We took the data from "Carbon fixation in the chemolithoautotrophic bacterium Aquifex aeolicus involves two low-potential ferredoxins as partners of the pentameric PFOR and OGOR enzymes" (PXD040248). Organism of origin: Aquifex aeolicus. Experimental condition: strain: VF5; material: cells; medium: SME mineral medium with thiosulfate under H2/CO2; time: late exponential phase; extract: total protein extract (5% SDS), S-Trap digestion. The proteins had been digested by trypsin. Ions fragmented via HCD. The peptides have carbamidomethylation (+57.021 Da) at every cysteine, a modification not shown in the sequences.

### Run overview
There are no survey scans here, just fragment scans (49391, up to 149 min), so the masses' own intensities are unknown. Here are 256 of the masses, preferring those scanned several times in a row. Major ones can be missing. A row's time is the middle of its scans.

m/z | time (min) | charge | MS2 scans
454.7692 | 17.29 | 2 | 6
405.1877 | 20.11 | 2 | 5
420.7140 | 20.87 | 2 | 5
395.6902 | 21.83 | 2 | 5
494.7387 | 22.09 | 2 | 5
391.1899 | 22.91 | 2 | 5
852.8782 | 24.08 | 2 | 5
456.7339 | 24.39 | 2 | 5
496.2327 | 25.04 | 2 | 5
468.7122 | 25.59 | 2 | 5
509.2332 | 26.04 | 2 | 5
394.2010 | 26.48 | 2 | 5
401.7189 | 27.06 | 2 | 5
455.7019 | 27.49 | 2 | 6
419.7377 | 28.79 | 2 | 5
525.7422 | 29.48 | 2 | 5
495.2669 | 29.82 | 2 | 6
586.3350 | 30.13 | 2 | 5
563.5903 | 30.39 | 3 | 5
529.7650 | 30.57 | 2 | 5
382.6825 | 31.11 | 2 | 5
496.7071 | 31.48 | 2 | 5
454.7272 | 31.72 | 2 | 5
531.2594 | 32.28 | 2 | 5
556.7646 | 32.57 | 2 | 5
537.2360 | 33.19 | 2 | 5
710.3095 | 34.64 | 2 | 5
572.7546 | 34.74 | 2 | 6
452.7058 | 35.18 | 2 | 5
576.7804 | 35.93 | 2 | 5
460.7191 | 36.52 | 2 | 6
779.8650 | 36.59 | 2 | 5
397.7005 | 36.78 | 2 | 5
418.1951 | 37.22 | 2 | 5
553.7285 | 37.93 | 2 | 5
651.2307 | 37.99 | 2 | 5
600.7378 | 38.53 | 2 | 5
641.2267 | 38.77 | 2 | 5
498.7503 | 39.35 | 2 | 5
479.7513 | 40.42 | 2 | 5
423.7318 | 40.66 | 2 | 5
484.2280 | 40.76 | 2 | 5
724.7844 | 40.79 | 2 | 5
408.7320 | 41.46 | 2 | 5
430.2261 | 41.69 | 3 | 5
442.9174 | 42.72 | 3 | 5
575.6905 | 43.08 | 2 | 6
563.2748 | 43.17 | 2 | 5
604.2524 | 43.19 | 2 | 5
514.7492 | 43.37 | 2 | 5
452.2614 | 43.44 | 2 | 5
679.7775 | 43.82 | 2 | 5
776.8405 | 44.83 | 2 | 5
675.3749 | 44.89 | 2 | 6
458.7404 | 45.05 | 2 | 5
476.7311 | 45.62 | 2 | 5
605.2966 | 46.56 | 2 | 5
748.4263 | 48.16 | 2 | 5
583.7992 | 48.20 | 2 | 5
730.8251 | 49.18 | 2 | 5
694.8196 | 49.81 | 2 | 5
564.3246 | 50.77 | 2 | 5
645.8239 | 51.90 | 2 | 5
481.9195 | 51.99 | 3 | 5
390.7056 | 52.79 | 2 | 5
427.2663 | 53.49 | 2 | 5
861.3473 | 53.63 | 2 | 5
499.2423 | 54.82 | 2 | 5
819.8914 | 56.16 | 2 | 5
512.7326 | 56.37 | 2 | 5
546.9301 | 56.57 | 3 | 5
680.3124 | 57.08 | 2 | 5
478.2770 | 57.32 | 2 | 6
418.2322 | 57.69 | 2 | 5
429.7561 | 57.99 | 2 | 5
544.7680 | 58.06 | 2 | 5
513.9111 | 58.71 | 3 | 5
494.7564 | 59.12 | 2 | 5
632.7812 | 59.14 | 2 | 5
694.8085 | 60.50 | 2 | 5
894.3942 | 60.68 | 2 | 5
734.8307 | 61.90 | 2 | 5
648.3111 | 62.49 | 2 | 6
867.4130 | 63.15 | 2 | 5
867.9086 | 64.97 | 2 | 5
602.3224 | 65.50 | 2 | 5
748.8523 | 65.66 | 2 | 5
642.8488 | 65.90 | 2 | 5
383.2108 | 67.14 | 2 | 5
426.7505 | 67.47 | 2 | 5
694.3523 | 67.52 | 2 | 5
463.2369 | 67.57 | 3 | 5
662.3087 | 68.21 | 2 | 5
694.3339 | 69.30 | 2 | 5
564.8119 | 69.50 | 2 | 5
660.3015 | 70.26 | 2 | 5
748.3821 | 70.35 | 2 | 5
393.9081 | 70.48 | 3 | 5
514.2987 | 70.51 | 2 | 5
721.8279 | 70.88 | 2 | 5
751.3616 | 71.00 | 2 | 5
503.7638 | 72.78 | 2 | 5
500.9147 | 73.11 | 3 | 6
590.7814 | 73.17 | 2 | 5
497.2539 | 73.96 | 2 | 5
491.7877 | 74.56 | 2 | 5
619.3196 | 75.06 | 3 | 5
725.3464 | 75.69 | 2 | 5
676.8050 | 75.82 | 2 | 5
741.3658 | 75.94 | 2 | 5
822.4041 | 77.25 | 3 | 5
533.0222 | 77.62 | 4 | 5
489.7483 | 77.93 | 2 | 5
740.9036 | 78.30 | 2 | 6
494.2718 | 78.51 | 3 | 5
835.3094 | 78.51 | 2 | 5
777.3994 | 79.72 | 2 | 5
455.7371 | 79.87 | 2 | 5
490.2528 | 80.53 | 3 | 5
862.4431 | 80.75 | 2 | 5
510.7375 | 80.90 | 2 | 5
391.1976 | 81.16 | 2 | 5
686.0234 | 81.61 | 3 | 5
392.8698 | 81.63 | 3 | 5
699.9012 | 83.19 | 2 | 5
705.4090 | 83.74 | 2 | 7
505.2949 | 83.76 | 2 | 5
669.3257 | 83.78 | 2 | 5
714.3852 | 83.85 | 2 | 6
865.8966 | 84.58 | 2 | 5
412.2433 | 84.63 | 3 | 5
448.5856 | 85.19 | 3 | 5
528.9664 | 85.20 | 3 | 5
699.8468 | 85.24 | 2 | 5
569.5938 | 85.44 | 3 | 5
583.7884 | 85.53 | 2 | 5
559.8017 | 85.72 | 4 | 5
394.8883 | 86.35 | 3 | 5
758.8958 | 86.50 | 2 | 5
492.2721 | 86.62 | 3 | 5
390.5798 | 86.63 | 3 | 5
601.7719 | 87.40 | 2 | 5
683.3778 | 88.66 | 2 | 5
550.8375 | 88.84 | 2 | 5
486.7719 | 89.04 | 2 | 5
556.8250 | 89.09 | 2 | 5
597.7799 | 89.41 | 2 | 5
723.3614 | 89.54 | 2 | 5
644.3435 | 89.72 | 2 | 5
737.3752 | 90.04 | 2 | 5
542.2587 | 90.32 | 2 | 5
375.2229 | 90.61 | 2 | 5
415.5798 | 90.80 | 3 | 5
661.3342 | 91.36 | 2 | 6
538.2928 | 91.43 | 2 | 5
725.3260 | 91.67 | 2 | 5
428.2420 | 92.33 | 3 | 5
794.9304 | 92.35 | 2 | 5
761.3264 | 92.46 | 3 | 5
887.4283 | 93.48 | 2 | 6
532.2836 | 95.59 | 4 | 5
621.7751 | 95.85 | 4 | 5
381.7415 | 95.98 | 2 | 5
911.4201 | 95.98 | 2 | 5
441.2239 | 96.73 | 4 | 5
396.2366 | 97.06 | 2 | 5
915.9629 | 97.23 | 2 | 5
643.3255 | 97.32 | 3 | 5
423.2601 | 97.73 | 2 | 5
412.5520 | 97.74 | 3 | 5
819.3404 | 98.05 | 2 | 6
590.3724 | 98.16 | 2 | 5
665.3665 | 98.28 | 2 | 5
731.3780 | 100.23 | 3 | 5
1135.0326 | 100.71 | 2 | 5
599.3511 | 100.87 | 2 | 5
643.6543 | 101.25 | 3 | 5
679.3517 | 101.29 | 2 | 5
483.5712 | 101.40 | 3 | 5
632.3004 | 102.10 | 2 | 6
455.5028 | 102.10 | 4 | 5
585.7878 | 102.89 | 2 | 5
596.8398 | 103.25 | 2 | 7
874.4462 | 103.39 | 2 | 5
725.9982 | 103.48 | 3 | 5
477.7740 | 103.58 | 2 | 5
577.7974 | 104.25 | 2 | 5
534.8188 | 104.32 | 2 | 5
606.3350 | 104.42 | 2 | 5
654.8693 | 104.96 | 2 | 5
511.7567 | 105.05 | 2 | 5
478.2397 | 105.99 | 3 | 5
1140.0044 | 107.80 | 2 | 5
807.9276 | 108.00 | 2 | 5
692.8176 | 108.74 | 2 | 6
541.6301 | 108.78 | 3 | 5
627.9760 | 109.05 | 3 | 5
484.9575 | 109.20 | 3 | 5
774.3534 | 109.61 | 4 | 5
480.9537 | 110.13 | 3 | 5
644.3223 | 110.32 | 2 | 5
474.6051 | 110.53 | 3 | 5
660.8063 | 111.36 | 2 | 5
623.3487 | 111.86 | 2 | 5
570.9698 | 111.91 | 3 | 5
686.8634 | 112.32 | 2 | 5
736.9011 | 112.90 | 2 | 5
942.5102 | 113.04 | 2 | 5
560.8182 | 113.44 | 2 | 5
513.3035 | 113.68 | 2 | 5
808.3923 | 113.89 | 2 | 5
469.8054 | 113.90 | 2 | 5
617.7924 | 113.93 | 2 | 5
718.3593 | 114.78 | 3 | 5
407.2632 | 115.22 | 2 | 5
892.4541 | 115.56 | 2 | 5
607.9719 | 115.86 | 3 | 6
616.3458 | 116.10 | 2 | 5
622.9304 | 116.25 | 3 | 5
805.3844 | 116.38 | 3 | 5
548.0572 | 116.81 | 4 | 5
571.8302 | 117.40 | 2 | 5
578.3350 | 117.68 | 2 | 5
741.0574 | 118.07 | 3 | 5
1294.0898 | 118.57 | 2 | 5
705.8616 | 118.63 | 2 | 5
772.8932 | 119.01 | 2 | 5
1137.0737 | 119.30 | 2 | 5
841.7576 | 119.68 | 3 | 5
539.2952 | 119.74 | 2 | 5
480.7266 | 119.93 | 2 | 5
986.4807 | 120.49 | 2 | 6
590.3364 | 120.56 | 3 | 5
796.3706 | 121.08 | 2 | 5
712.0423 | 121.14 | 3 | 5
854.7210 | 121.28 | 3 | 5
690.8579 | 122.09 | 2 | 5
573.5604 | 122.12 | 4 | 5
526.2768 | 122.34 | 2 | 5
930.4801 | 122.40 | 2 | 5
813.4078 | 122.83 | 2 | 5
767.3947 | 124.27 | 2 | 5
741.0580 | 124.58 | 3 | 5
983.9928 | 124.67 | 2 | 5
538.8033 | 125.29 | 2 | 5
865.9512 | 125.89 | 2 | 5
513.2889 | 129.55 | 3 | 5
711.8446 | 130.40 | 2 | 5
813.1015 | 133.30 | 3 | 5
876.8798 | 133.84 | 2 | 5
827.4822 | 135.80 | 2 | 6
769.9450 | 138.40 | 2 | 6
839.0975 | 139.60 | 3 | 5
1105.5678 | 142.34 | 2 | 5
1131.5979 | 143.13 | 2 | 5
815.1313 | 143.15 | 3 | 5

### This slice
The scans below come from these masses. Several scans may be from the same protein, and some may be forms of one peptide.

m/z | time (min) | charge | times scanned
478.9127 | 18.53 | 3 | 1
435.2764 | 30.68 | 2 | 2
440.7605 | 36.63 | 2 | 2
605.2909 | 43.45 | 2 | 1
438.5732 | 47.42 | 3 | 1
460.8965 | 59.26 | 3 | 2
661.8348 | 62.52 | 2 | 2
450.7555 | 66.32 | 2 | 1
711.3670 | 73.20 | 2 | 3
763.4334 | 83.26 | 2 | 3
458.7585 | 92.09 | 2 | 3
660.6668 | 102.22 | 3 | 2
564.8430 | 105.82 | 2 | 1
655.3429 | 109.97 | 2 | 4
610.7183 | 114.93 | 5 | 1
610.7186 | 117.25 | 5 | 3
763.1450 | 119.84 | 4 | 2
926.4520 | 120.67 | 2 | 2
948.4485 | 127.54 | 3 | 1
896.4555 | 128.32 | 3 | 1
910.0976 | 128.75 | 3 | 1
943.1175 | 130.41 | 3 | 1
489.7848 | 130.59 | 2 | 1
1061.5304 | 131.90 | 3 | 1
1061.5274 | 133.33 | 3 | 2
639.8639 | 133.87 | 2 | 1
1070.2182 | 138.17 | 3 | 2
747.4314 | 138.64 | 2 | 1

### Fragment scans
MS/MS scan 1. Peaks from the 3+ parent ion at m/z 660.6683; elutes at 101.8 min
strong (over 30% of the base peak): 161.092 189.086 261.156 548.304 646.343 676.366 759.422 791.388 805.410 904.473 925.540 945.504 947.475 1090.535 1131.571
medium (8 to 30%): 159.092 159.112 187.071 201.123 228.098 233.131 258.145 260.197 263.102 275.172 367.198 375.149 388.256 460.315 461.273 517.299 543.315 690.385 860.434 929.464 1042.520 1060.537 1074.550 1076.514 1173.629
Match: KETLAFDVEGVDQSSINK
Match probability: 0.99
Alternatives: none close
Fragment matches:
| m/z | ion |
|---|---|
| 261.156 | y2 |
| 461.273 | y4 |
| 548.304 | y5 |
| 676.366 | y6 |
| 791.388 | y7 |
| 947.475 | y9 |
| 1076.514 | y10 |
| 258.145 | b2 |
| 543.315 | b5 |
| 690.385 | b6 |
| 805.410 | b7 |
| 904.473 | b8 |
| 1090.535 | b10 |
| 860.434 | b16 2+ |
| 929.464 | y9-H2O |
| 187.071 | int(EG) |
| 201.123 | int(SI) |
| 263.102 | int(FD) |

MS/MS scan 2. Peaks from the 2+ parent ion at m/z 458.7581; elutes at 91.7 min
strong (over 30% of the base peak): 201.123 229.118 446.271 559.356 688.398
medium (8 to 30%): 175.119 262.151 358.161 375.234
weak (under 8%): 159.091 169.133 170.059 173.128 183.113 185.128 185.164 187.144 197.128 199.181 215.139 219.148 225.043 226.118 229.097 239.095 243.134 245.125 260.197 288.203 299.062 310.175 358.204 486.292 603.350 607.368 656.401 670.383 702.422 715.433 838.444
Match: DLEIALSR
Match probability: 0.99
Alternatives: none close
Fragment matches:
| m/z | ion |
|---|---|
| 175.119 | y1 |
| 262.151 | y2 |
| 375.234 | y3 |
| 446.271 | y4 |
| 559.356 | y5 |
| 688.398 | y6 |
| 229.118 | b2 |
| 358.161 | b3 |
| 245.125 | y2-NH3 |
| 358.204 | y3-NH3 |
| 670.383 | y6-H2O |
| 201.123 | a2 |
| 185.128 | int(IA) |
| 215.139 | int(LE-CO) |
| 243.134 | int(LE) |

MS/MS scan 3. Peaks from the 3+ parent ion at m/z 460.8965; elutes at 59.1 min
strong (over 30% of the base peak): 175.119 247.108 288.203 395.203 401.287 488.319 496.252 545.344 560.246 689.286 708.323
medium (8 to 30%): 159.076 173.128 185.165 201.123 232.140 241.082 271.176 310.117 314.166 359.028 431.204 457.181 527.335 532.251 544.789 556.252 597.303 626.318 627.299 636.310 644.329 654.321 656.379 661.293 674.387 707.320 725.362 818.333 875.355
Match: EYREEEGSLLR
Match probability: 0.99
Alternatives: none close
Fragment matches:
| m/z | ion |
|---|---|
| 175.119 | y1 |
| 288.203 | y2 |
| 401.287 | y3 |
| 488.319 | y4 |
| 545.344 | y5 |
| 674.387 | y6 |
| 544.789 | y9 2+ |
| 626.318 | y10 2+ |
| 271.176 | y2-NH3 |
| 527.335 | y5-H2O |
| 656.379 | y6-H2O |
| 431.204 | b3-H2O |
| 560.246 | b4-H2O |
| 689.286 | b5-H2O |
| 818.333 | b6-H2O |
| 875.355 | b7-H2O |
| 173.128 | int(SL-CO) |
| 201.123 | int(SL) |
Likely interfering peptide: VGDHFVAGTTYGR/3 at m/z 460.56, with y2 232.140, y3 395.203, y4 496.252, b5 556.252, y5 597.303, y6 654.321, y7 725.362

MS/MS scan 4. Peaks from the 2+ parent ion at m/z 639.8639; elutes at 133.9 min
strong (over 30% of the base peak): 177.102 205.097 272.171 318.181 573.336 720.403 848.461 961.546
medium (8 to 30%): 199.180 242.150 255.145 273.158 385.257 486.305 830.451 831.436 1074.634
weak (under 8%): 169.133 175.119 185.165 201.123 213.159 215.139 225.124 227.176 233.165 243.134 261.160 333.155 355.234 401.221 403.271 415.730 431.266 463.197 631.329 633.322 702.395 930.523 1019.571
Match: GFLLQFSTLPR
Match probability: 0.99
Alternatives: none close
Fragment matches:
| m/z | ion |
|---|---|
| 175.119 | y1 |
| 272.171 | y2 |
| 385.257 | y3 |
| 486.305 | y4 |
| 573.336 | y5 |
| 720.403 | y6 |
| 848.461 | y7 |
| 961.546 | y8 |
| 1074.634 | y9 |
| 205.097 | b2 |
| 318.181 | b3 |
| 431.266 | b4 |
| 255.145 | y2-NH3 |
| 702.395 | y6-H2O |
| 830.451 | y7-H2O |
| 831.436 | y7-NH3 |
| 415.730 | y7-H2O 2+ |
| 177.102 | a2 |
| 403.271 | a4 |
| 199.180 | int(LL-CO) |
| 215.139 | int(TL) |
| 227.176 | int(LL) |
| 233.165 | int(FL-CO) |
| 242.150 | int(LQ) |
| 261.160 | int(FL) |
| 355.234 | int(LLQ) |

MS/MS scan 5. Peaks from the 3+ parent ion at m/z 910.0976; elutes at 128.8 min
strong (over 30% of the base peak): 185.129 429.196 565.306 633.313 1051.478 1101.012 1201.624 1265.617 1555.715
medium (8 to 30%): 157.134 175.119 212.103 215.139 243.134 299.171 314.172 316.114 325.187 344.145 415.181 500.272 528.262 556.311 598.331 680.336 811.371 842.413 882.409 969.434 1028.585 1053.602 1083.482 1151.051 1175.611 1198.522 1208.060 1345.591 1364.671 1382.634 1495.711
Match: LAEDVVSDTDKPLFDNSAMDGYAVR
Match probability: 0.99
Alternatives: none close
Fragment matches:
| m/z | ion |
|---|---|
| 175.119 | y1 |
| 565.306 | y5 |
| 680.336 | y6 |
| 811.371 | y7 |
| 882.409 | y8 |
| 969.434 | y9 |
| 1083.482 | y10 |
| 1198.522 | y11 |
| 1345.591 | y12 |
| 1555.715 | y14 |
| 842.413 | y15 2+ |
| 1051.478 | y19 2+ |
| 1101.012 | y20 2+ |
| 1208.060 | y22 2+ |
| 185.129 | b2 |
| 314.172 | b3 |
| 429.196 | b4 |
| 528.262 | b5 |
| 157.134 | a2 |
| 500.272 | a5 |
| 316.114 | int(AED) |
| 344.145 | int(EDV) |
| 415.181 | int(AEDV) |

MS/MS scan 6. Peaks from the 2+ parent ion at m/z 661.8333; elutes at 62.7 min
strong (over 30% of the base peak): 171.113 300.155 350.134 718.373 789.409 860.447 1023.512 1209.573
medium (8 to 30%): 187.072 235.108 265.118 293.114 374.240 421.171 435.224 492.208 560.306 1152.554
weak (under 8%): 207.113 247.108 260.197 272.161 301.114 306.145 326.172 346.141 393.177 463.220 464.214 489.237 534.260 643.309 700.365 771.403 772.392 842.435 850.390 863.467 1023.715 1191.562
Match: IGEYAAGTGENLK
Match probability: 0.99
Alternatives: none close
Fragment matches:
| m/z | ion |
|---|---|
| 260.197 | y2 |
| 374.240 | y3 |
| 560.306 | y5 |
| 718.373 | y7 |
| 789.409 | y8 |
| 860.447 | y9 |
| 1023.512 | y10 |
| 1152.554 | y11 |
| 1209.573 | y12 |
| 171.113 | b2 |
| 300.155 | b3 |
| 463.220 | b4 |
| 534.260 | b5 |
| 700.365 | y7-H2O |
| 771.403 | y8-H2O |
| 842.435 | y9-H2O |
| 1191.562 | y12-H2O |
| 272.161 | a3 |
| 435.224 | a4 |
| 187.072 | int(GE) |
| 207.113 | int(YA-CO) |
| 235.108 | int(YA) |
| 265.118 | int(EY-CO) |
| 293.114 | int(EY) |
| 301.114 | int(GEN) |
| 306.145 | int(YAA) |
| 350.134 | int(GEY) |
| 421.171 | int(GEYA) |

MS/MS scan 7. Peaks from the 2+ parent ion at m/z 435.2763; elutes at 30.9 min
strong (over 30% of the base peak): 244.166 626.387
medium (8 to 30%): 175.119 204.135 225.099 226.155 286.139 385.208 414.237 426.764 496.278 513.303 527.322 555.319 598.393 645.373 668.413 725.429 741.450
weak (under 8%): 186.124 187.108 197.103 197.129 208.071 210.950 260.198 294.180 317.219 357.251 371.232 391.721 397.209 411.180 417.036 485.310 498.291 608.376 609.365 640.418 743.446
Match: KGEVVIPK
Match probability: 0.99
Alternatives: none close
Fragment matches:
| m/z | ion |
|---|---|
| 244.166 | y2 |
| 357.251 | y3 |
| 741.450 | y7 |
| 371.232 | y7 2+ |
| 186.124 | b2 |
| 414.237 | b4 |
| 513.303 | b5 |
| 626.387 | b6 |
| 226.155 | y2-H2O |
| 397.209 | b4-NH3 |
| 496.278 | b5-NH3 |
| 608.376 | b6-H2O |
| 609.365 | b6-NH3 |
| 485.310 | a5 |
| 598.393 | a6 |
| 426.764 | p-NH3 2+ |
| 286.139 | int(GEV) |
| 385.208 | int(GEVV) |

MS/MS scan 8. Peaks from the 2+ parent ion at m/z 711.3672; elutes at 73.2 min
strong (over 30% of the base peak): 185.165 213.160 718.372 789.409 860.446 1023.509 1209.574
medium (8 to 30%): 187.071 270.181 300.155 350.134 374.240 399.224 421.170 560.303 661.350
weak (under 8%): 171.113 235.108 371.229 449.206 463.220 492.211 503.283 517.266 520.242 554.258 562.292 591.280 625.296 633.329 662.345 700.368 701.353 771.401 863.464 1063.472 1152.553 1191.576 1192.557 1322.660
Compared with scan 6, the neutral mass is about 99.07 Da heavier. Recurring here: scan 6's y3, y5, y7, y8, y9, y10, y11 and y12. Moved by the same mass: that scan's b2 to 270.181 (b3 here), b3 to 399.224 (b4 here), b4 to 562.292 (b5 here), b5 to 633.329 (b6 here).
Match: VIGEYAAGTGENLK
Match probability: 0.99
Alternatives: none close
Fragment matches:
| m/z | ion |
|---|---|
| 374.240 | y3 |
| 503.283 | y4 |
| 560.303 | y5 |
| 661.350 | y6 |
| 718.372 | y7 |
| 789.409 | y8 |
| 860.446 | y9 |
| 1023.509 | y10 |
| 1152.553 | y11 |
| 1209.574 | y12 |
| 1322.660 | y13 |
| 213.160 | b2 |
| 270.181 | b3 |
| 399.224 | b4 |
| 562.292 | b5 |
| 633.329 | b6 |
| 700.368 | y7-H2O |
| 701.353 | y7-NH3 |
| 771.401 | y8-H2O |
| 1192.557 | y12-NH3 |
| 185.165 | a2 |
| 371.229 | a4 |
| 171.113 | int(IG) |
| 187.071 | int(GE) |
| 235.108 | int(YA) |
| 300.155 | int(IGE) |
| 350.134 | int(GEY) |
| 421.170 | int(GEYA) |
| 463.220 | int(IGEY) |

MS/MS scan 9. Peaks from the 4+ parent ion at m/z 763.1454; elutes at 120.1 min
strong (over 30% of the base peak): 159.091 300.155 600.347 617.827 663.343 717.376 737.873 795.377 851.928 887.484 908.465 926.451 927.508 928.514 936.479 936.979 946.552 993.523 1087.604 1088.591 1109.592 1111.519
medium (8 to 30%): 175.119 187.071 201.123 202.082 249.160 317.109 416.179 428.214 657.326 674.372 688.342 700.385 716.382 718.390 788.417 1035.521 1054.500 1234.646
Match: KPHVGILSTGDEILDVCEEQTKPSQIR
Match probability: 0.90
Alternatives: none close
Fragment matches:
| m/z | ion |
|---|---|
| 175.119 | y1 |
| 600.347 | y5 |
| 688.342 | y11 2+ |
| 737.873 | y12 2+ |
| 795.377 | y13 2+ |
| 851.928 | y14 2+ |
| 908.465 | y15 2+ |
| 249.160 | b7 3+ |
| 1234.646 | b12 |
| 617.827 | b12 2+ |
| 674.372 | b13 2+ |
| 788.417 | b15 2+ |
| 1087.604 | b11-H2O |
| 1088.591 | b11-NH3 |

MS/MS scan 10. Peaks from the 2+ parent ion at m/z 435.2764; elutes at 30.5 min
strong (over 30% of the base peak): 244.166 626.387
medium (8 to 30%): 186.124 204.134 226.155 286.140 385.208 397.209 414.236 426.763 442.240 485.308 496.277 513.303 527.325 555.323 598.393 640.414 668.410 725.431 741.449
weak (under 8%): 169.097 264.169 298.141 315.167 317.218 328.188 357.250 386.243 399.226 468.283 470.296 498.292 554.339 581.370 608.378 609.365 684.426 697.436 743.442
The same precursor as scan 7 and at about the same time. Shared peaks include that scan's b2, b4, b5, b6, y2, y3 and y7.
Match: KGEVVIPK
Match probability: 0.99
Alternatives: none close
Fragment matches:
| m/z | ion |
|---|---|
| 244.166 | y2 |
| 357.250 | y3 |
| 684.426 | y6 |
| 741.449 | y7 |
| 186.124 | b2 |
| 315.167 | b3 |
| 414.236 | b4 |
| 513.303 | b5 |
| 626.387 | b6 |
| 226.155 | y2-H2O |
| 169.097 | b2-NH3 |
| 298.141 | b3-NH3 |
| 397.209 | b4-NH3 |
| 496.277 | b5-NH3 |
| 608.378 | b6-H2O |
| 609.365 | b6-NH3 |
| 386.243 | a4 |
| 485.308 | a5 |
| 598.393 | a6 |
| 426.763 | p-NH3 2+ |
| 286.140 | int(GEV) |
| 328.188 | int(EVV) |
| 385.208 | int(GEVV) |
Likely interfering peptide: GREVILGK/2 at m/z 436.27, with y2 204.134, y3 317.218, b4 442.240, b5 555.323, b6 668.410, b7 725.431

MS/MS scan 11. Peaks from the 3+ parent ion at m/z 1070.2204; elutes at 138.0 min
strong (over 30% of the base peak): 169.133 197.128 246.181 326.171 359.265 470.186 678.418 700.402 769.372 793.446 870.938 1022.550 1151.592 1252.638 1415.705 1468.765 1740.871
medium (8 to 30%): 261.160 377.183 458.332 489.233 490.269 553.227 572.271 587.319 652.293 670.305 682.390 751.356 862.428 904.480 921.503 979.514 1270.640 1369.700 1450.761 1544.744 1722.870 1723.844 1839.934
Match: IFTGAPIPEGADTVVPVEYTETQDGYVIVK
Match probability: 0.90
Alternatives: none close
Fragment matches:
| m/z | ion |
|---|---|
| 246.181 | y2 |
| 359.265 | y3 |
| 458.332 | y4 |
| 678.418 | y6 |
| 793.446 | y7 |
| 921.503 | y8 |
| 1022.550 | y9 |
| 1151.592 | y10 |
| 1252.638 | y11 |
| 1415.705 | y12 |
| 1544.744 | y13 |
| 1740.871 | y15 |
| 870.938 | y15 2+ |
| 1839.934 | y16 |
| 261.160 | b2 |
| 490.269 | b5 |
| 587.319 | b6 |
| 700.402 | b7 |
| 1270.640 | b13 |
| 1369.700 | b14 |
| 1468.765 | b15 |
| 904.480 | y8-NH3 |
| 1722.870 | y15-H2O |
| 1723.844 | y15-NH3 |
| 862.428 | y15-NH3 2+ |
| 682.390 | b7-H2O |
| 1450.761 | b15-H2O |
| 169.133 | int(VP-CO) |
| 197.128 | int(VP) |
| 326.171 | int(PVE) |
| 377.183 | int(FTGA) |
| 470.186 | int(PEGAD) |
| 489.233 | int(PVEY) |

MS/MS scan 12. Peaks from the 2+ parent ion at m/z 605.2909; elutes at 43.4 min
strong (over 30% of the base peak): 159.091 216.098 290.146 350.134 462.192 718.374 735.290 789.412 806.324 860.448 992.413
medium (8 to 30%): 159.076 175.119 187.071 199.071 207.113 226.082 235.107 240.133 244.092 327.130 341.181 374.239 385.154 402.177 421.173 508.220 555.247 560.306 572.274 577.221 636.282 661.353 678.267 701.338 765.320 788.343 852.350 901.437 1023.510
Relative to scan 6, the neutral mass is about 113.08 Da lighter. Recurring here: scan 6's y3, y5, y7, y8, y9 and y10. Moved by the same mass: scan 6's b3 to 187.071 (b2 here), b4 to 350.134 (b3 here), b5 to 421.173 (b4 here).
Match: GEYAAGTGENLK
Match probability: 0.99
Alternatives: none close
Fragment matches:
| m/z | ion |
|---|---|
| 374.239 | y3 |
| 560.306 | y5 |
| 661.353 | y6 |
| 718.374 | y7 |
| 789.412 | y8 |
| 860.448 | y9 |
| 1023.510 | y10 |
| 187.071 | b2 |
| 350.134 | b3 |
| 421.173 | b4 |
| 159.076 | a2 |
| 216.098 | int(GTG) |

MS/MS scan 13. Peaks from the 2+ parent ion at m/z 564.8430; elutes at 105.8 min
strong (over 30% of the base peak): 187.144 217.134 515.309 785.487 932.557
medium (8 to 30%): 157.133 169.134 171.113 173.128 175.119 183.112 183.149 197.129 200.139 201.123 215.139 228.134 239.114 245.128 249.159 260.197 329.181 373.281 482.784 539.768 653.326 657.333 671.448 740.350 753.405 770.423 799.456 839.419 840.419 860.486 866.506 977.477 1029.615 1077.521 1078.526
Match: VPFNNAILIK
Match probability: 0.99
Alternatives: none close
Fragment matches:
| m/z | ion |
|---|---|
| 260.197 | y2 |
| 373.281 | y3 |
| 671.448 | y6 |
| 785.487 | y7 |
| 932.557 | y8 |
| 1029.615 | y9 |
| 515.309 | y9 2+ |
| 197.129 | b2 |
| 169.134 | a2 |
| 657.333 | int(PFNNAI) |

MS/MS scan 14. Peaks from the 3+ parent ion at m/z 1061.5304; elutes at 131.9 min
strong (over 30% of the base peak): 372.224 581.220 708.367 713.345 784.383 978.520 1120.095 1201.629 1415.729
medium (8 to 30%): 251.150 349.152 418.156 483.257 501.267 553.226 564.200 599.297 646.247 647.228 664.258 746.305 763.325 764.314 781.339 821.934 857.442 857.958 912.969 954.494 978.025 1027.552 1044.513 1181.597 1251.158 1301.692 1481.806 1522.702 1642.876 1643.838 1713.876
Match: TSN(deam)NYTVYGQVLQAGGIPHNLGIAPDEPQK
Match probability: 0.60
Alternatives: TSNN(deam)YTVYGQVLQAGGIPHNLGIAPDEPQK [0.35]
Fragment matches, taking the likeliest candidate:
| m/z | ion |
|---|---|
| 372.224 | y3 |
| 501.267 | y4 |
| 713.345 | y6 |
| 784.383 | y7 |
| 954.494 | y9 |
| 1181.597 | y11 |
| 1415.729 | y13 |
| 708.367 | y13 2+ |
| 1642.876 | y16 |
| 821.934 | y16 2+ |
| 1713.876 | y17 |
| 857.442 | y17 2+ |
| 978.025 | y19 2+ |
| 1027.552 | y20 2+ |
| 1120.095 | y22 2+ |
| 1201.629 | y23 2+ |
| 1251.158 | y24 2+ |
| 1301.692 | y25 2+ |
| 418.156 | b4 |
| 581.220 | b5 |
| 781.339 | b7 |
| 483.257 | y4-H2O |
| 912.969 | y18-NH3 2+ |
| 564.200 | b5-NH3 |
| 664.258 | b6-H2O |
| 763.325 | b7-H2O |
| 764.314 | b7-NH3 |
| 1522.702 | b14-H2O |
| 553.226 | a5 |
| 349.152 | int(YGQ) |
| 978.520 | y19 2+ iso1 |

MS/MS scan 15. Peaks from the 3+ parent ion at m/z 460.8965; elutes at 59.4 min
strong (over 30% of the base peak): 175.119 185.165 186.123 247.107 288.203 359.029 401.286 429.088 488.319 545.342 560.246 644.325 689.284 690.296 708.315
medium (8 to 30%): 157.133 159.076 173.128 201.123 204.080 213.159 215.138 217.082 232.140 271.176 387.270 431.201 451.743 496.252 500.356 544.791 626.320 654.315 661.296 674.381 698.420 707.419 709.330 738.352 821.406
The same precursor as scan 3 and at about the same time. Recurring here: scan 3's y1, y2, y3, y4, y5, y6, y9 2+ and y10 2+.
Match: EYREEEGSLLR
Match probability: 0.99
Alternatives: none close
Fragment matches:
| m/z | ion |
|---|---|
| 175.119 | y1 |
| 288.203 | y2 |
| 401.286 | y3 |
| 488.319 | y4 |
| 545.342 | y5 |
| 674.381 | y6 |
| 544.791 | y9 2+ |
| 626.320 | y10 2+ |
| 271.176 | y2-NH3 |
| 431.201 | b3-H2O |
| 560.246 | b4-H2O |
| 689.284 | b5-H2O |
| 173.128 | int(SL-CO) |
| 201.123 | int(SL) |

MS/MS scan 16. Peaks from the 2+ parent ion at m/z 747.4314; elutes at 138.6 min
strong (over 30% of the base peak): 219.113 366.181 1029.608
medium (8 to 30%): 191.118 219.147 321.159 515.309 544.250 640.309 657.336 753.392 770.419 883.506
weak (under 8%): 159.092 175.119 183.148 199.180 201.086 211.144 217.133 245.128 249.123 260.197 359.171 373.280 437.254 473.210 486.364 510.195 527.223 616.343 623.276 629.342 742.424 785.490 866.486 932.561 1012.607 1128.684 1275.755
Compared with scan 13, the neutral mass is about 365.18 Da heavier. Recurring here: scan 13's y2, y3, y7, y8, y9 and y9 2+.
Match: AFFVPFNNAILIK
Match probability: 0.99
Alternatives: none close
Fragment matches:
| m/z | ion |
|---|---|
| 260.197 | y2 |
| 373.280 | y3 |
| 486.364 | y4 |
| 785.490 | y7 |
| 932.561 | y8 |
| 1029.608 | y9 |
| 515.309 | y9 2+ |
| 1128.684 | y10 |
| 1275.755 | y11 |
| 219.113 | b2 |
| 366.181 | b3 |
| 191.118 | a2 |
| 217.133 | int(PF-CO) |
| 245.128 | int(PF) |
| 359.171 | int(PFN) |
| 544.250 | int(PFNNA) |
| 657.336 | int(PFNNAI) |

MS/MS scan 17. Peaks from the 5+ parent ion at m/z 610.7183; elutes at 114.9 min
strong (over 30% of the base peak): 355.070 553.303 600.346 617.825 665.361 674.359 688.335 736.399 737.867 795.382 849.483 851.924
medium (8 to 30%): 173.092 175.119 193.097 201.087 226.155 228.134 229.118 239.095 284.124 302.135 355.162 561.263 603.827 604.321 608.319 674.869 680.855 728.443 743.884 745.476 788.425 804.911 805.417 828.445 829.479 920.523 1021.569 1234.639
The same neutral mass as scan 9, in a different charge state, but 5 min earlier. The peaks in common include scan 9's b12 2+, b15 2+, y1, y5, y11 2+, y12 2+, y13 2+ and y14 2+.
Match: KPHVGILSTGDEILDVCEEQTKPSQIR
Match probability: 0.99
Alternatives: none close
Fragment matches:
| m/z | ion |
|---|---|
| 175.119 | y1 |
| 600.346 | y5 |
| 728.443 | y6 |
| 608.319 | y10 2+ |
| 688.335 | y11 2+ |
| 737.867 | y12 2+ |
| 795.382 | y13 2+ |
| 851.924 | y14 2+ |
| 226.155 | b2 |
| 745.476 | b7 |
| 553.303 | b11 2+ |
| 1234.639 | b12 |
| 617.825 | b12 2+ |
| 788.425 | b15 2+ |
| 665.361 | b13-H2O 2+ |
| 229.118 | int(LD) |

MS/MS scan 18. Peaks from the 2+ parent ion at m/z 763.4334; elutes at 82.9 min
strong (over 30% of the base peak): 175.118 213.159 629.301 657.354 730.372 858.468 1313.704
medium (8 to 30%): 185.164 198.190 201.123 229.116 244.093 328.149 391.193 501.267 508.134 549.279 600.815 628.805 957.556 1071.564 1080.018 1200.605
Match: IVLENVKPLESER
Match probability: 0.99
Alternatives: none close
Fragment matches:
| m/z | ion |
|---|---|
| 175.118 | y1 |
| 391.193 | y3 |
| 730.372 | y6 |
| 858.468 | y7 |
| 1071.564 | y9 |
| 1200.605 | y10 |
| 600.815 | y10 2+ |
| 1313.704 | y11 |
| 657.354 | y11 2+ |
| 213.159 | b2 |
| 185.164 | a2 |
| 244.093 | int(EN) |

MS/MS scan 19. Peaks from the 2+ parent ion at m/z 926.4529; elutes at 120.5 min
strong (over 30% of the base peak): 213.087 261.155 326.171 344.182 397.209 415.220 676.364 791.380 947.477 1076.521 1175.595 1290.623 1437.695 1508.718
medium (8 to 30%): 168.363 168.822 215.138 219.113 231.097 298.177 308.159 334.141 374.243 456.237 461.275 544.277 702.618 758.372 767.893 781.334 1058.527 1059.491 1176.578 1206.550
Against scan 1, the neutral mass is about 128.09 Da lighter. Recurring here: scan 1's y2, y4, y6, y7, y9 and y10. Moved by the same mass: scan 1's b5 to 415.220 (b4 here).
Match: ETLAFDVEGVDQSSINK
Match probability: 0.99
Alternatives: none close
Fragment matches:
| m/z | ion |
|---|---|
| 261.155 | y2 |
| 374.243 | y3 |
| 461.275 | y4 |
| 676.364 | y6 |
| 791.380 | y7 |
| 947.477 | y9 |
| 1076.521 | y10 |
| 1175.595 | y11 |
| 1290.623 | y12 |
| 1437.695 | y13 |
| 1508.718 | y14 |
| 231.097 | b2 |
| 344.182 | b3 |
| 415.220 | b4 |
| 1058.527 | y10-H2O |
| 1059.491 | y10-NH3 |
| 213.087 | b2-H2O |
| 326.171 | b3-H2O |
| 397.209 | b4-H2O |
| 544.277 | b5-H2O |
| 758.372 | b7-H2O |
| 215.138 | int(TL) |
| 219.113 | int(AF) |
| 334.141 | int(AFD) |

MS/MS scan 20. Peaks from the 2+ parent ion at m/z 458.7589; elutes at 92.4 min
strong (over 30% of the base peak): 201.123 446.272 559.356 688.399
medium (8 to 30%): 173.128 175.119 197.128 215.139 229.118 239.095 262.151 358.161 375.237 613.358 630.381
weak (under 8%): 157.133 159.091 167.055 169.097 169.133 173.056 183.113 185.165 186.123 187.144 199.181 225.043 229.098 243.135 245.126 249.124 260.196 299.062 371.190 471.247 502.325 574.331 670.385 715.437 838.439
The same precursor as scan 2. The peaks in common include that scan's b2, b3, y1, y2, y3, y4, y5 and y6.
Match: DLEIALSR
Match probability: 0.99
Alternatives: none close
Fragment matches:
| m/z | ion |
|---|---|
| 175.119 | y1 |
| 262.151 | y2 |
| 375.237 | y3 |
| 446.272 | y4 |
| 559.356 | y5 |
| 688.399 | y6 |
| 229.118 | b2 |
| 358.161 | b3 |
| 471.247 | b4 |
| 245.126 | y2-NH3 |
| 670.385 | y6-H2O |
| 201.123 | a2 |
| 215.139 | int(LE-CO) |
| 243.135 | int(LE) |

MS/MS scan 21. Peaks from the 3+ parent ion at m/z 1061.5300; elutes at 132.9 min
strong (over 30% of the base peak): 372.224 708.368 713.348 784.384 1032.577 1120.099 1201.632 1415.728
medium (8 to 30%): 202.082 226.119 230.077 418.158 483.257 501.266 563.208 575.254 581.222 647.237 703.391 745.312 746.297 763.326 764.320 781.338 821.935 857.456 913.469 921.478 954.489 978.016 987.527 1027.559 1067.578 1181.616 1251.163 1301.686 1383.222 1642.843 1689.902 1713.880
Match: TSNN(deam)YTVYGQVLQAGGIPHNLGIAPDEPQK
Match probability: 0.55
Alternatives: TSN(deam)NYTVYGQVLQAGGIPHNLGIAPDEPQK [0.40]
Fragment matches, taking the likeliest candidate:
| m/z | ion |
|---|---|
| 372.224 | y3 |
| 501.266 | y4 |
| 713.348 | y6 |
| 784.384 | y7 |
| 954.489 | y9 |
| 1067.578 | y10 |
| 1181.616 | y11 |
| 1415.728 | y13 |
| 708.368 | y13 2+ |
| 1642.843 | y16 |
| 821.935 | y16 2+ |
| 1713.880 | y17 |
| 857.456 | y17 2+ |
| 921.478 | y18 2+ |
| 978.016 | y19 2+ |
| 1027.559 | y20 2+ |
| 1120.099 | y22 2+ |
| 1201.632 | y23 2+ |
| 1251.163 | y24 2+ |
| 1301.686 | y25 2+ |
| 1383.222 | y26 2+ |
| 418.158 | b4 |
| 581.222 | b5 |
| 781.338 | b7 |
| 483.257 | y4-H2O |
| 563.208 | b5-H2O |
| 763.326 | b7-H2O |
| 764.320 | b7-NH3 |
| 202.082 | int(SN) |
| 226.119 | int(PQ) |
| 230.077 | int(NN(deam)) |

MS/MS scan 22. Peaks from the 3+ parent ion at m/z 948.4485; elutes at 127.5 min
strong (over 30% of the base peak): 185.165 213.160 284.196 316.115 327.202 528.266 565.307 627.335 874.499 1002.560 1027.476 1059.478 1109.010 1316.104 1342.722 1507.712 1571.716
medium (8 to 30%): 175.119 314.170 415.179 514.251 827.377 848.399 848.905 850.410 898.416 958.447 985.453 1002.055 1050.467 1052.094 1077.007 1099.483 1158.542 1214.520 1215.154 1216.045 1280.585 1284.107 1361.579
Against scan 5, the neutral mass is about 115.05 Da heavier. Recurring here: scan 5's y1 and y5. Moved by the same mass, divided by the ion's charge: scan 5's y19 2+ to 1109.010 (y20 2+ here), y20 2+ to 1158.542 (y21 2+ here).
Match: VLAEDVVSDTDKPLFDNSAM(ox)DGYAVR
Match probability: 0.99
Alternatives: none close
Fragment matches:
| m/z | ion |
|---|---|
| 175.119 | y1 |
| 565.307 | y5 |
| 827.377 | y7 |
| 898.416 | y8 |
| 985.453 | y9 |
| 1099.483 | y10 |
| 1214.520 | y11 |
| 1361.579 | y12 |
| 1571.716 | y14 |
| 850.410 | y15 2+ |
| 958.447 | y17 2+ |
| 1059.478 | y19 2+ |
| 1109.010 | y20 2+ |
| 1158.542 | y21 2+ |
| 1216.045 | y22 2+ |
| 1280.585 | y23 2+ |
| 1316.104 | y24 2+ |
| 213.160 | b2 |
| 284.196 | b3 |
| 528.266 | b5 |
| 627.335 | b6 |
| 1507.712 | y14-CH4SO |
| 1027.476 | y19-CH4SO 2+ |
| 1050.467 | y19-H2O 2+ |
| 1077.007 | y20-CH4SO 2+ |
| 1284.107 | y24-CH4SO 2+ |
| 185.165 | a2 |
| 314.170 | int(LAE) |
| 316.115 | int(AED) |
| 415.179 | int(AEDV) |

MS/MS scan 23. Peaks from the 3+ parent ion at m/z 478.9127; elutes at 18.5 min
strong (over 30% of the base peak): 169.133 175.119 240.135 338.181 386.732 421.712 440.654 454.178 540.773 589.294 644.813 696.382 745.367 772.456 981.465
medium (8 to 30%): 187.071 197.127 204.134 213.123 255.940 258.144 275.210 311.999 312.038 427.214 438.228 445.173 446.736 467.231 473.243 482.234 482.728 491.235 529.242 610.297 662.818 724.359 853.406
Match: KEPVQEKEEYR
Match probability: 0.99
Alternatives: none close
Fragment matches:
| m/z | ion |
|---|---|
| 175.119 | y1 |
| 338.181 | y2 |
| 467.231 | y3 |
| 724.359 | y5 |
| 853.406 | y6 |
| 981.465 | y7 |
| 491.235 | y7 2+ |
| 540.773 | y8 2+ |
| 589.294 | y9 2+ |
| 258.144 | b2 |
| 482.234 | y7-H2O 2+ |
| 482.728 | y7-NH3 2+ |
| 644.813 | y10-H2O 2+ |
| 240.135 | b2-H2O |
| 473.243 | p-NH3 3+ |
| 169.133 | int(PV-CO) |
| 197.127 | int(PV) |

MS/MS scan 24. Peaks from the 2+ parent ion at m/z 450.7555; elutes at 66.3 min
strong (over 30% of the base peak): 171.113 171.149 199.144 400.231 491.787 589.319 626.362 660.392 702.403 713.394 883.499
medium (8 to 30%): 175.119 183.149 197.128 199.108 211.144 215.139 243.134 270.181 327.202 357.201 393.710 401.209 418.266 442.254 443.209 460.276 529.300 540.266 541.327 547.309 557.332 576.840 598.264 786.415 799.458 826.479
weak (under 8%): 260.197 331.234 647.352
Match: TPLEEALK
Match probability: 0.99
Alternatives: none close
Fragment matches:
| m/z | ion |
|---|---|
| 260.197 | y2 |
| 331.234 | y3 |
| 460.276 | y4 |
| 589.319 | y5 |
| 702.403 | y6 |
| 799.458 | y7 |
| 400.231 | y7 2+ |
| 199.108 | b2 |
| 171.113 | a2 |
| 540.266 | int(PLEEA) |

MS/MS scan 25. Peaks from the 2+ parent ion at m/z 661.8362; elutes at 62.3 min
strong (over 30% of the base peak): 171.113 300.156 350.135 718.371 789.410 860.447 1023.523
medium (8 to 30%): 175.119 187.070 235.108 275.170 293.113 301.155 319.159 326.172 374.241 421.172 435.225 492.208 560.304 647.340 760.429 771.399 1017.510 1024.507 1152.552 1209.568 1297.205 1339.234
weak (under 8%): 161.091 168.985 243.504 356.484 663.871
Same precursor as scan 6 and at about the same time. Recurring here: scan 6's b3, y3, y5, y7, y8, y9, y11 and y12.
Match: IGEYAAGTGENLK
Match probability: 0.99
Alternatives: none close
Fragment matches:
| m/z | ion |
|---|---|
| 374.241 | y3 |
| 560.304 | y5 |
| 718.371 | y7 |
| 789.410 | y8 |
| 860.447 | y9 |
| 1152.552 | y11 |
| 1209.568 | y12 |
| 171.113 | b2 |
| 300.156 | b3 |
| 771.399 | y8-H2O |
| 187.070 | int(GE) |
| 235.108 | int(YA) |
| 293.113 | int(EY) |
| 350.135 | int(GEY) |
| 421.172 | int(GEYA) |

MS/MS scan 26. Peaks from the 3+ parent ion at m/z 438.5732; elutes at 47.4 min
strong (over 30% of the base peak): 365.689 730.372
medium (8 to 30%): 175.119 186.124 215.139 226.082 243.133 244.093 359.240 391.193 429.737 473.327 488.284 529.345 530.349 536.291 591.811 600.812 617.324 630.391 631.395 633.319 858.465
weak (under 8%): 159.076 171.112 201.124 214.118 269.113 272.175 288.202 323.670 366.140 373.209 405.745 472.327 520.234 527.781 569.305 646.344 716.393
Against scan 18, the neutral mass is about 212.15 Da lighter. Shared peaks include that scan's y1, y3, y6, y7 and y10 2+.
Match: LENVKPLESER
Match probability: 0.99
Alternatives: none close
Fragment matches:
| m/z | ion |
|---|---|
| 175.119 | y1 |
| 391.193 | y3 |
| 520.234 | y4 |
| 633.319 | y5 |
| 730.372 | y6 |
| 365.689 | y6 2+ |
| 858.465 | y7 |
| 429.737 | y7 2+ |
| 536.291 | y9 2+ |
| 600.812 | y10 2+ |
| 243.133 | b2 |
| 527.781 | y9-NH3 2+ |
| 591.811 | y10-H2O 2+ |
| 215.139 | a2 |
| 186.124 | int(NV-CO) |
| 214.118 | int(NV) |
| 226.082 | int(EN-H2O) |
| 244.093 | int(EN) |

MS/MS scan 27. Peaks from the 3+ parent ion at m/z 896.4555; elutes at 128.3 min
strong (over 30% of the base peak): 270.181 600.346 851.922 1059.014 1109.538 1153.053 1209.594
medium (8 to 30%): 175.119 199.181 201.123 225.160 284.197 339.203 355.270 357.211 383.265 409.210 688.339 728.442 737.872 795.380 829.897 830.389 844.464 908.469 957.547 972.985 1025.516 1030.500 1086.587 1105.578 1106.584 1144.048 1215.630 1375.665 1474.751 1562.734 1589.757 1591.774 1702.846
Against scan 9, this peptide measures about 362.21 Da lighter. Recurring here: scan 9's y1, y5, y11 2+, y12 2+, y13 2+, y14 2+ and y15 2+.
Match: VGILSTGDEILDVCEEQTKPSQIR
Match probability: 0.99
Alternatives: none close
Fragment matches:
| m/z | ion |
|---|---|
| 175.119 | y1 |
| 600.346 | y5 |
| 728.442 | y6 |
| 957.547 | y8 |
| 1086.587 | y9 |
| 1215.630 | y10 |
| 1375.665 | y11 |
| 688.339 | y11 2+ |
| 737.872 | y12 2+ |
| 1589.757 | y13 |
| 795.380 | y13 2+ |
| 1702.846 | y14 |
| 851.922 | y14 2+ |
| 908.469 | y15 2+ |
| 972.985 | y16 2+ |
| 1030.500 | y17 2+ |
| 1059.014 | y18 2+ |
| 1109.538 | y19 2+ |
| 1153.053 | y20 2+ |
| 1209.594 | y21 2+ |
| 270.181 | b3 |
| 383.265 | b4 |
| 1144.048 | y20-H2O 2+ |
| 355.270 | a4 |
| 201.123 | int(LS) |
| 284.197 | int(GIL) |

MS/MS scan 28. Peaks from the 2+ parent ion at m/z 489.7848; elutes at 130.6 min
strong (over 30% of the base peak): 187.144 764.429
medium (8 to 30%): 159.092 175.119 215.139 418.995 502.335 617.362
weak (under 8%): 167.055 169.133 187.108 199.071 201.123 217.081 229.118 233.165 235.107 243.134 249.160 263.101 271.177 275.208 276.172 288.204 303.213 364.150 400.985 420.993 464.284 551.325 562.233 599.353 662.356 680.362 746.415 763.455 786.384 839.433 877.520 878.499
Match: TLFDTLLR
Match probability: 0.99
Alternatives: none close
Fragment matches:
| m/z | ion |
|---|---|
| 175.119 | y1 |
| 288.204 | y2 |
| 502.335 | y4 |
| 617.362 | y5 |
| 764.429 | y6 |
| 877.520 | y7 |
| 215.139 | b2 |
| 271.177 | y2-NH3 |
| 599.353 | y5-H2O |
| 746.415 | y6-H2O |
| 187.144 | a2 |
| 199.071 | int(DT-H2O) |
| 217.081 | int(DT) |
| 235.107 | int(FD-CO) |
| 263.101 | int(FD) |
| 364.150 | int(FDT) |

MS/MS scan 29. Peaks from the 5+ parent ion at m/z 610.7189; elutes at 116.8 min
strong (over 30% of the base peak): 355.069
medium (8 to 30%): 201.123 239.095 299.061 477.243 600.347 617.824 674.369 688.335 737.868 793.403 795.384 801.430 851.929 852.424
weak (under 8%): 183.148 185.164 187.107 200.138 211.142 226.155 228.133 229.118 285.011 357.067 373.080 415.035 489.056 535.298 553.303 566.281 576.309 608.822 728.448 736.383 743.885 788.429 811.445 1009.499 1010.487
The same precursor as scan 17, but 2 min later. Shared peaks include scan 17's b12 2+, b15 2+, y5, y6, y11 2+, y12 2+, y13 2+ and y14 2+.
Match: KPHVGILSTGDEILDVCEEQTKPSQIR
Match probability: 0.90
Alternatives: none close
Fragment matches:
| m/z | ion |
|---|---|
| 600.347 | y5 |
| 728.448 | y6 |
| 688.335 | y11 2+ |
| 737.868 | y12 2+ |
| 795.384 | y13 2+ |
| 851.929 | y14 2+ |
| 226.155 | b2 |
| 553.303 | b11 2+ |
| 617.824 | b12 2+ |
| 674.369 | b13 2+ |
| 788.429 | b15 2+ |
| 608.822 | b12-H2O 2+ |
| 852.424 | y14 2+ iso1 |

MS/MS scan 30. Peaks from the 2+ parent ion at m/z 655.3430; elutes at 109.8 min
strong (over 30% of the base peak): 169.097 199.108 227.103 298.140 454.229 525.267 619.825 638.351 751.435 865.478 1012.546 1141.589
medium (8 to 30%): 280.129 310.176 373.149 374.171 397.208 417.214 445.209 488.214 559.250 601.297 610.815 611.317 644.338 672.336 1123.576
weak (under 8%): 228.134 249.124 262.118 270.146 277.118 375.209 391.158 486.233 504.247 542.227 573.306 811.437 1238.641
Match: no confident match

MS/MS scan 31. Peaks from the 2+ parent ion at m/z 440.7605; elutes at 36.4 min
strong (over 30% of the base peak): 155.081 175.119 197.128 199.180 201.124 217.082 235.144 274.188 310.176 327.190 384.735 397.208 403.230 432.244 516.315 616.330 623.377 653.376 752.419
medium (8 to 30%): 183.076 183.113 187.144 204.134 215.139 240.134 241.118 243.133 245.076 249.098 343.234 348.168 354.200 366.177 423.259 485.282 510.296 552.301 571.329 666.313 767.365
Match: KELISYK
Match probability: 0.99
Alternatives: none close
Fragment matches:
| m/z | ion |
|---|---|
| 310.176 | y2 |
| 397.208 | y3 |
| 510.296 | y4 |
| 623.377 | y5 |
| 752.419 | y6 |
| 240.134 | b2-H2O |
| 241.118 | b2-NH3 |
| 354.200 | b3-NH3 |
| 343.234 | a3 |
| 432.244 | p-NH3 2+ |
Likely interfering peptide: EVHIEVR/2 at m/z 441.25, with y1 175.119, y2 274.188, b3 366.177, y3 403.230, y4 516.315, y5 653.376

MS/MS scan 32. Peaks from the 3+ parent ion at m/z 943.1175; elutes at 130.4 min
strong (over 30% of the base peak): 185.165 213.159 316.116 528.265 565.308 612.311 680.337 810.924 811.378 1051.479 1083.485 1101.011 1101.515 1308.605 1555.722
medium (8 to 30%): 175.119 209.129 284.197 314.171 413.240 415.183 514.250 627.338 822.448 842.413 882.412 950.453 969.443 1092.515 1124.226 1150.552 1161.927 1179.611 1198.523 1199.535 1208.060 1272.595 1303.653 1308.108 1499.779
Compared with scan 22, the neutral mass is about 15.99 Da lighter. Shared peaks include scan 22's b2, b3, b5, b6, y1 and y5. Shifted by that mass: that scan's y7 to 811.378, y8 to 882.412, y9 to 969.443, y10 to 1083.485, y11 to 1198.523.
Match: VLAEDVVSDTDKPLFDNSAMDGYAVR
Match probability: 0.99
Alternatives: none close
Fragment matches:
| m/z | ion |
|---|---|
| 175.119 | y1 |
| 565.308 | y5 |
| 680.337 | y6 |
| 811.378 | y7 |
| 882.412 | y8 |
| 969.443 | y9 |
| 1083.485 | y10 |
| 1198.523 | y11 |
| 1555.722 | y14 |
| 842.413 | y15 2+ |
| 950.453 | y17 2+ |
| 1051.479 | y19 2+ |
| 1101.011 | y20 2+ |
| 1150.552 | y21 2+ |
| 1208.060 | y22 2+ |
| 1272.595 | y23 2+ |
| 1308.108 | y24 2+ |
| 213.159 | b2 |
| 284.197 | b3 |
| 413.240 | b4 |
| 528.265 | b5 |
| 627.338 | b6 |
| 1092.515 | y20-NH3 2+ |
| 1199.535 | y22-NH3 2+ |
| 185.165 | a2 |
| 314.171 | int(LAE) |
| 316.116 | int(AED) |
| 415.183 | int(AEDV) |
| 1101.515 | y20 2+ iso1 |
| 1308.605 | y24 2+ iso1 |

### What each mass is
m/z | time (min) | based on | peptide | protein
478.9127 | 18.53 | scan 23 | KEPVQEKEEYR | Type II/III secretion system secretin-like domain-containing protein (O66850)
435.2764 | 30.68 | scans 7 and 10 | KGEVVIPK | moeA1
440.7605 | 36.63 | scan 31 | KELISYK | Type II/III secretion system secretin-like domain-containing protein (O66850)
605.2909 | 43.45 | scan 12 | GEYAAGTGENLK | moeA1
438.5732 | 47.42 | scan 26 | LENVKPLESER | moeA1
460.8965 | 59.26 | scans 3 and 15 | EYREEEGSLLR | Type II/III secretion system secretin-like domain-containing protein (O66850)
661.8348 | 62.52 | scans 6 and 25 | IGEYAAGTGENLK | moeA1
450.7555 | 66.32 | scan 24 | TPLEEALK | moeA1
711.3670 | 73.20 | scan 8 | VIGEYAAGTGENLK | moeA1
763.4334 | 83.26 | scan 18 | IVLENVKPLESER | moeA1
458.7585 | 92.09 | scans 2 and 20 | DLEIALSR | Type II/III secretion system secretin-like domain-containing protein (O66850)
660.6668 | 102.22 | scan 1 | KETLAFDVEGVDQSSINK | Type II/III secretion system secretin-like domain-containing protein (O66850)
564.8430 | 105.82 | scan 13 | VPFNNAILIK | Type II/III secretion system secretin-like domain-containing protein (O66850)
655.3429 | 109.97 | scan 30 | unknown | -
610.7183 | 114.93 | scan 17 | KPHVGILSTGDEILDVCEEQTKPSQIR | moeA1
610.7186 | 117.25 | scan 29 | KPHVGILSTGDEILDVCEEQTKPSQIR | moeA1
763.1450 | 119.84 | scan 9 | KPHVGILSTGDEILDVCEEQTKPSQIR | moeA1
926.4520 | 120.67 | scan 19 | ETLAFDVEGVDQSSINK | Type II/III secretion system secretin-like domain-containing protein (O66850)
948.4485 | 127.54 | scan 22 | VLAEDVVSDTDKPLFDNSAM(ox)DGYAVR | moeA1
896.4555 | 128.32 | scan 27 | VGILSTGDEILDVCEEQTKPSQIR | moeA1
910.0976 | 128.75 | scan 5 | LAEDVVSDTDKPLFDNSAMDGYAVR | moeA1
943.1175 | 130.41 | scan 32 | VLAEDVVSDTDKPLFDNSAMDGYAVR | moeA1
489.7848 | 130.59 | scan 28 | TLFDTLLR | Type II/III secretion system secretin-like domain-containing protein (O66850)
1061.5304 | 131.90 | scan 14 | TSN(deam)NYTVYGQVLQAGGIPHNLGIAPDEPQK (site uncertain) | moeA1
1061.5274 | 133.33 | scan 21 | TSNN(deam)YTVYGQVLQAGGIPHNLGIAPDEPQK (site uncertain) | moeA1
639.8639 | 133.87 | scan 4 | GFLLQFSTLPR | Type II/III secretion system secretin-like domain-containing protein (O66850)
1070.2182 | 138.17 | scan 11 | IFTGAPIPEGADTVVPVEYTETQDGYVIVK | moeA1
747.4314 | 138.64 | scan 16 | AFFVPFNNAILIK | Type II/III secretion system secretin-like domain-containing protein (O66850)

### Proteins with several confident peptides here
- Scans 1, 2, 3, 4, 13, 15, 16, 19, 20, 23, 28 and 31: 10 peptides of Type II/III secretion system secretin-like domain-containing protein (aq_585, O66850). These scans cover residues 121-131, 135-145, 152-162, 186-193, 212-229, 309-316, 405-411 and 429-441 of its 705 residues.
- Scans 5, 6, 7, 8, 9, 10, 11, 12, 14, 17, 18, 21, 22, 24, 25, 26, 27, 29 and 32: 13 peptides of Molybdopterin molybdenumtransferase (moeA1, O66448). These scans cover residues 5-25, 35-60, 73-86, 95-124, 142-149 and 174-230 of its 402 residues.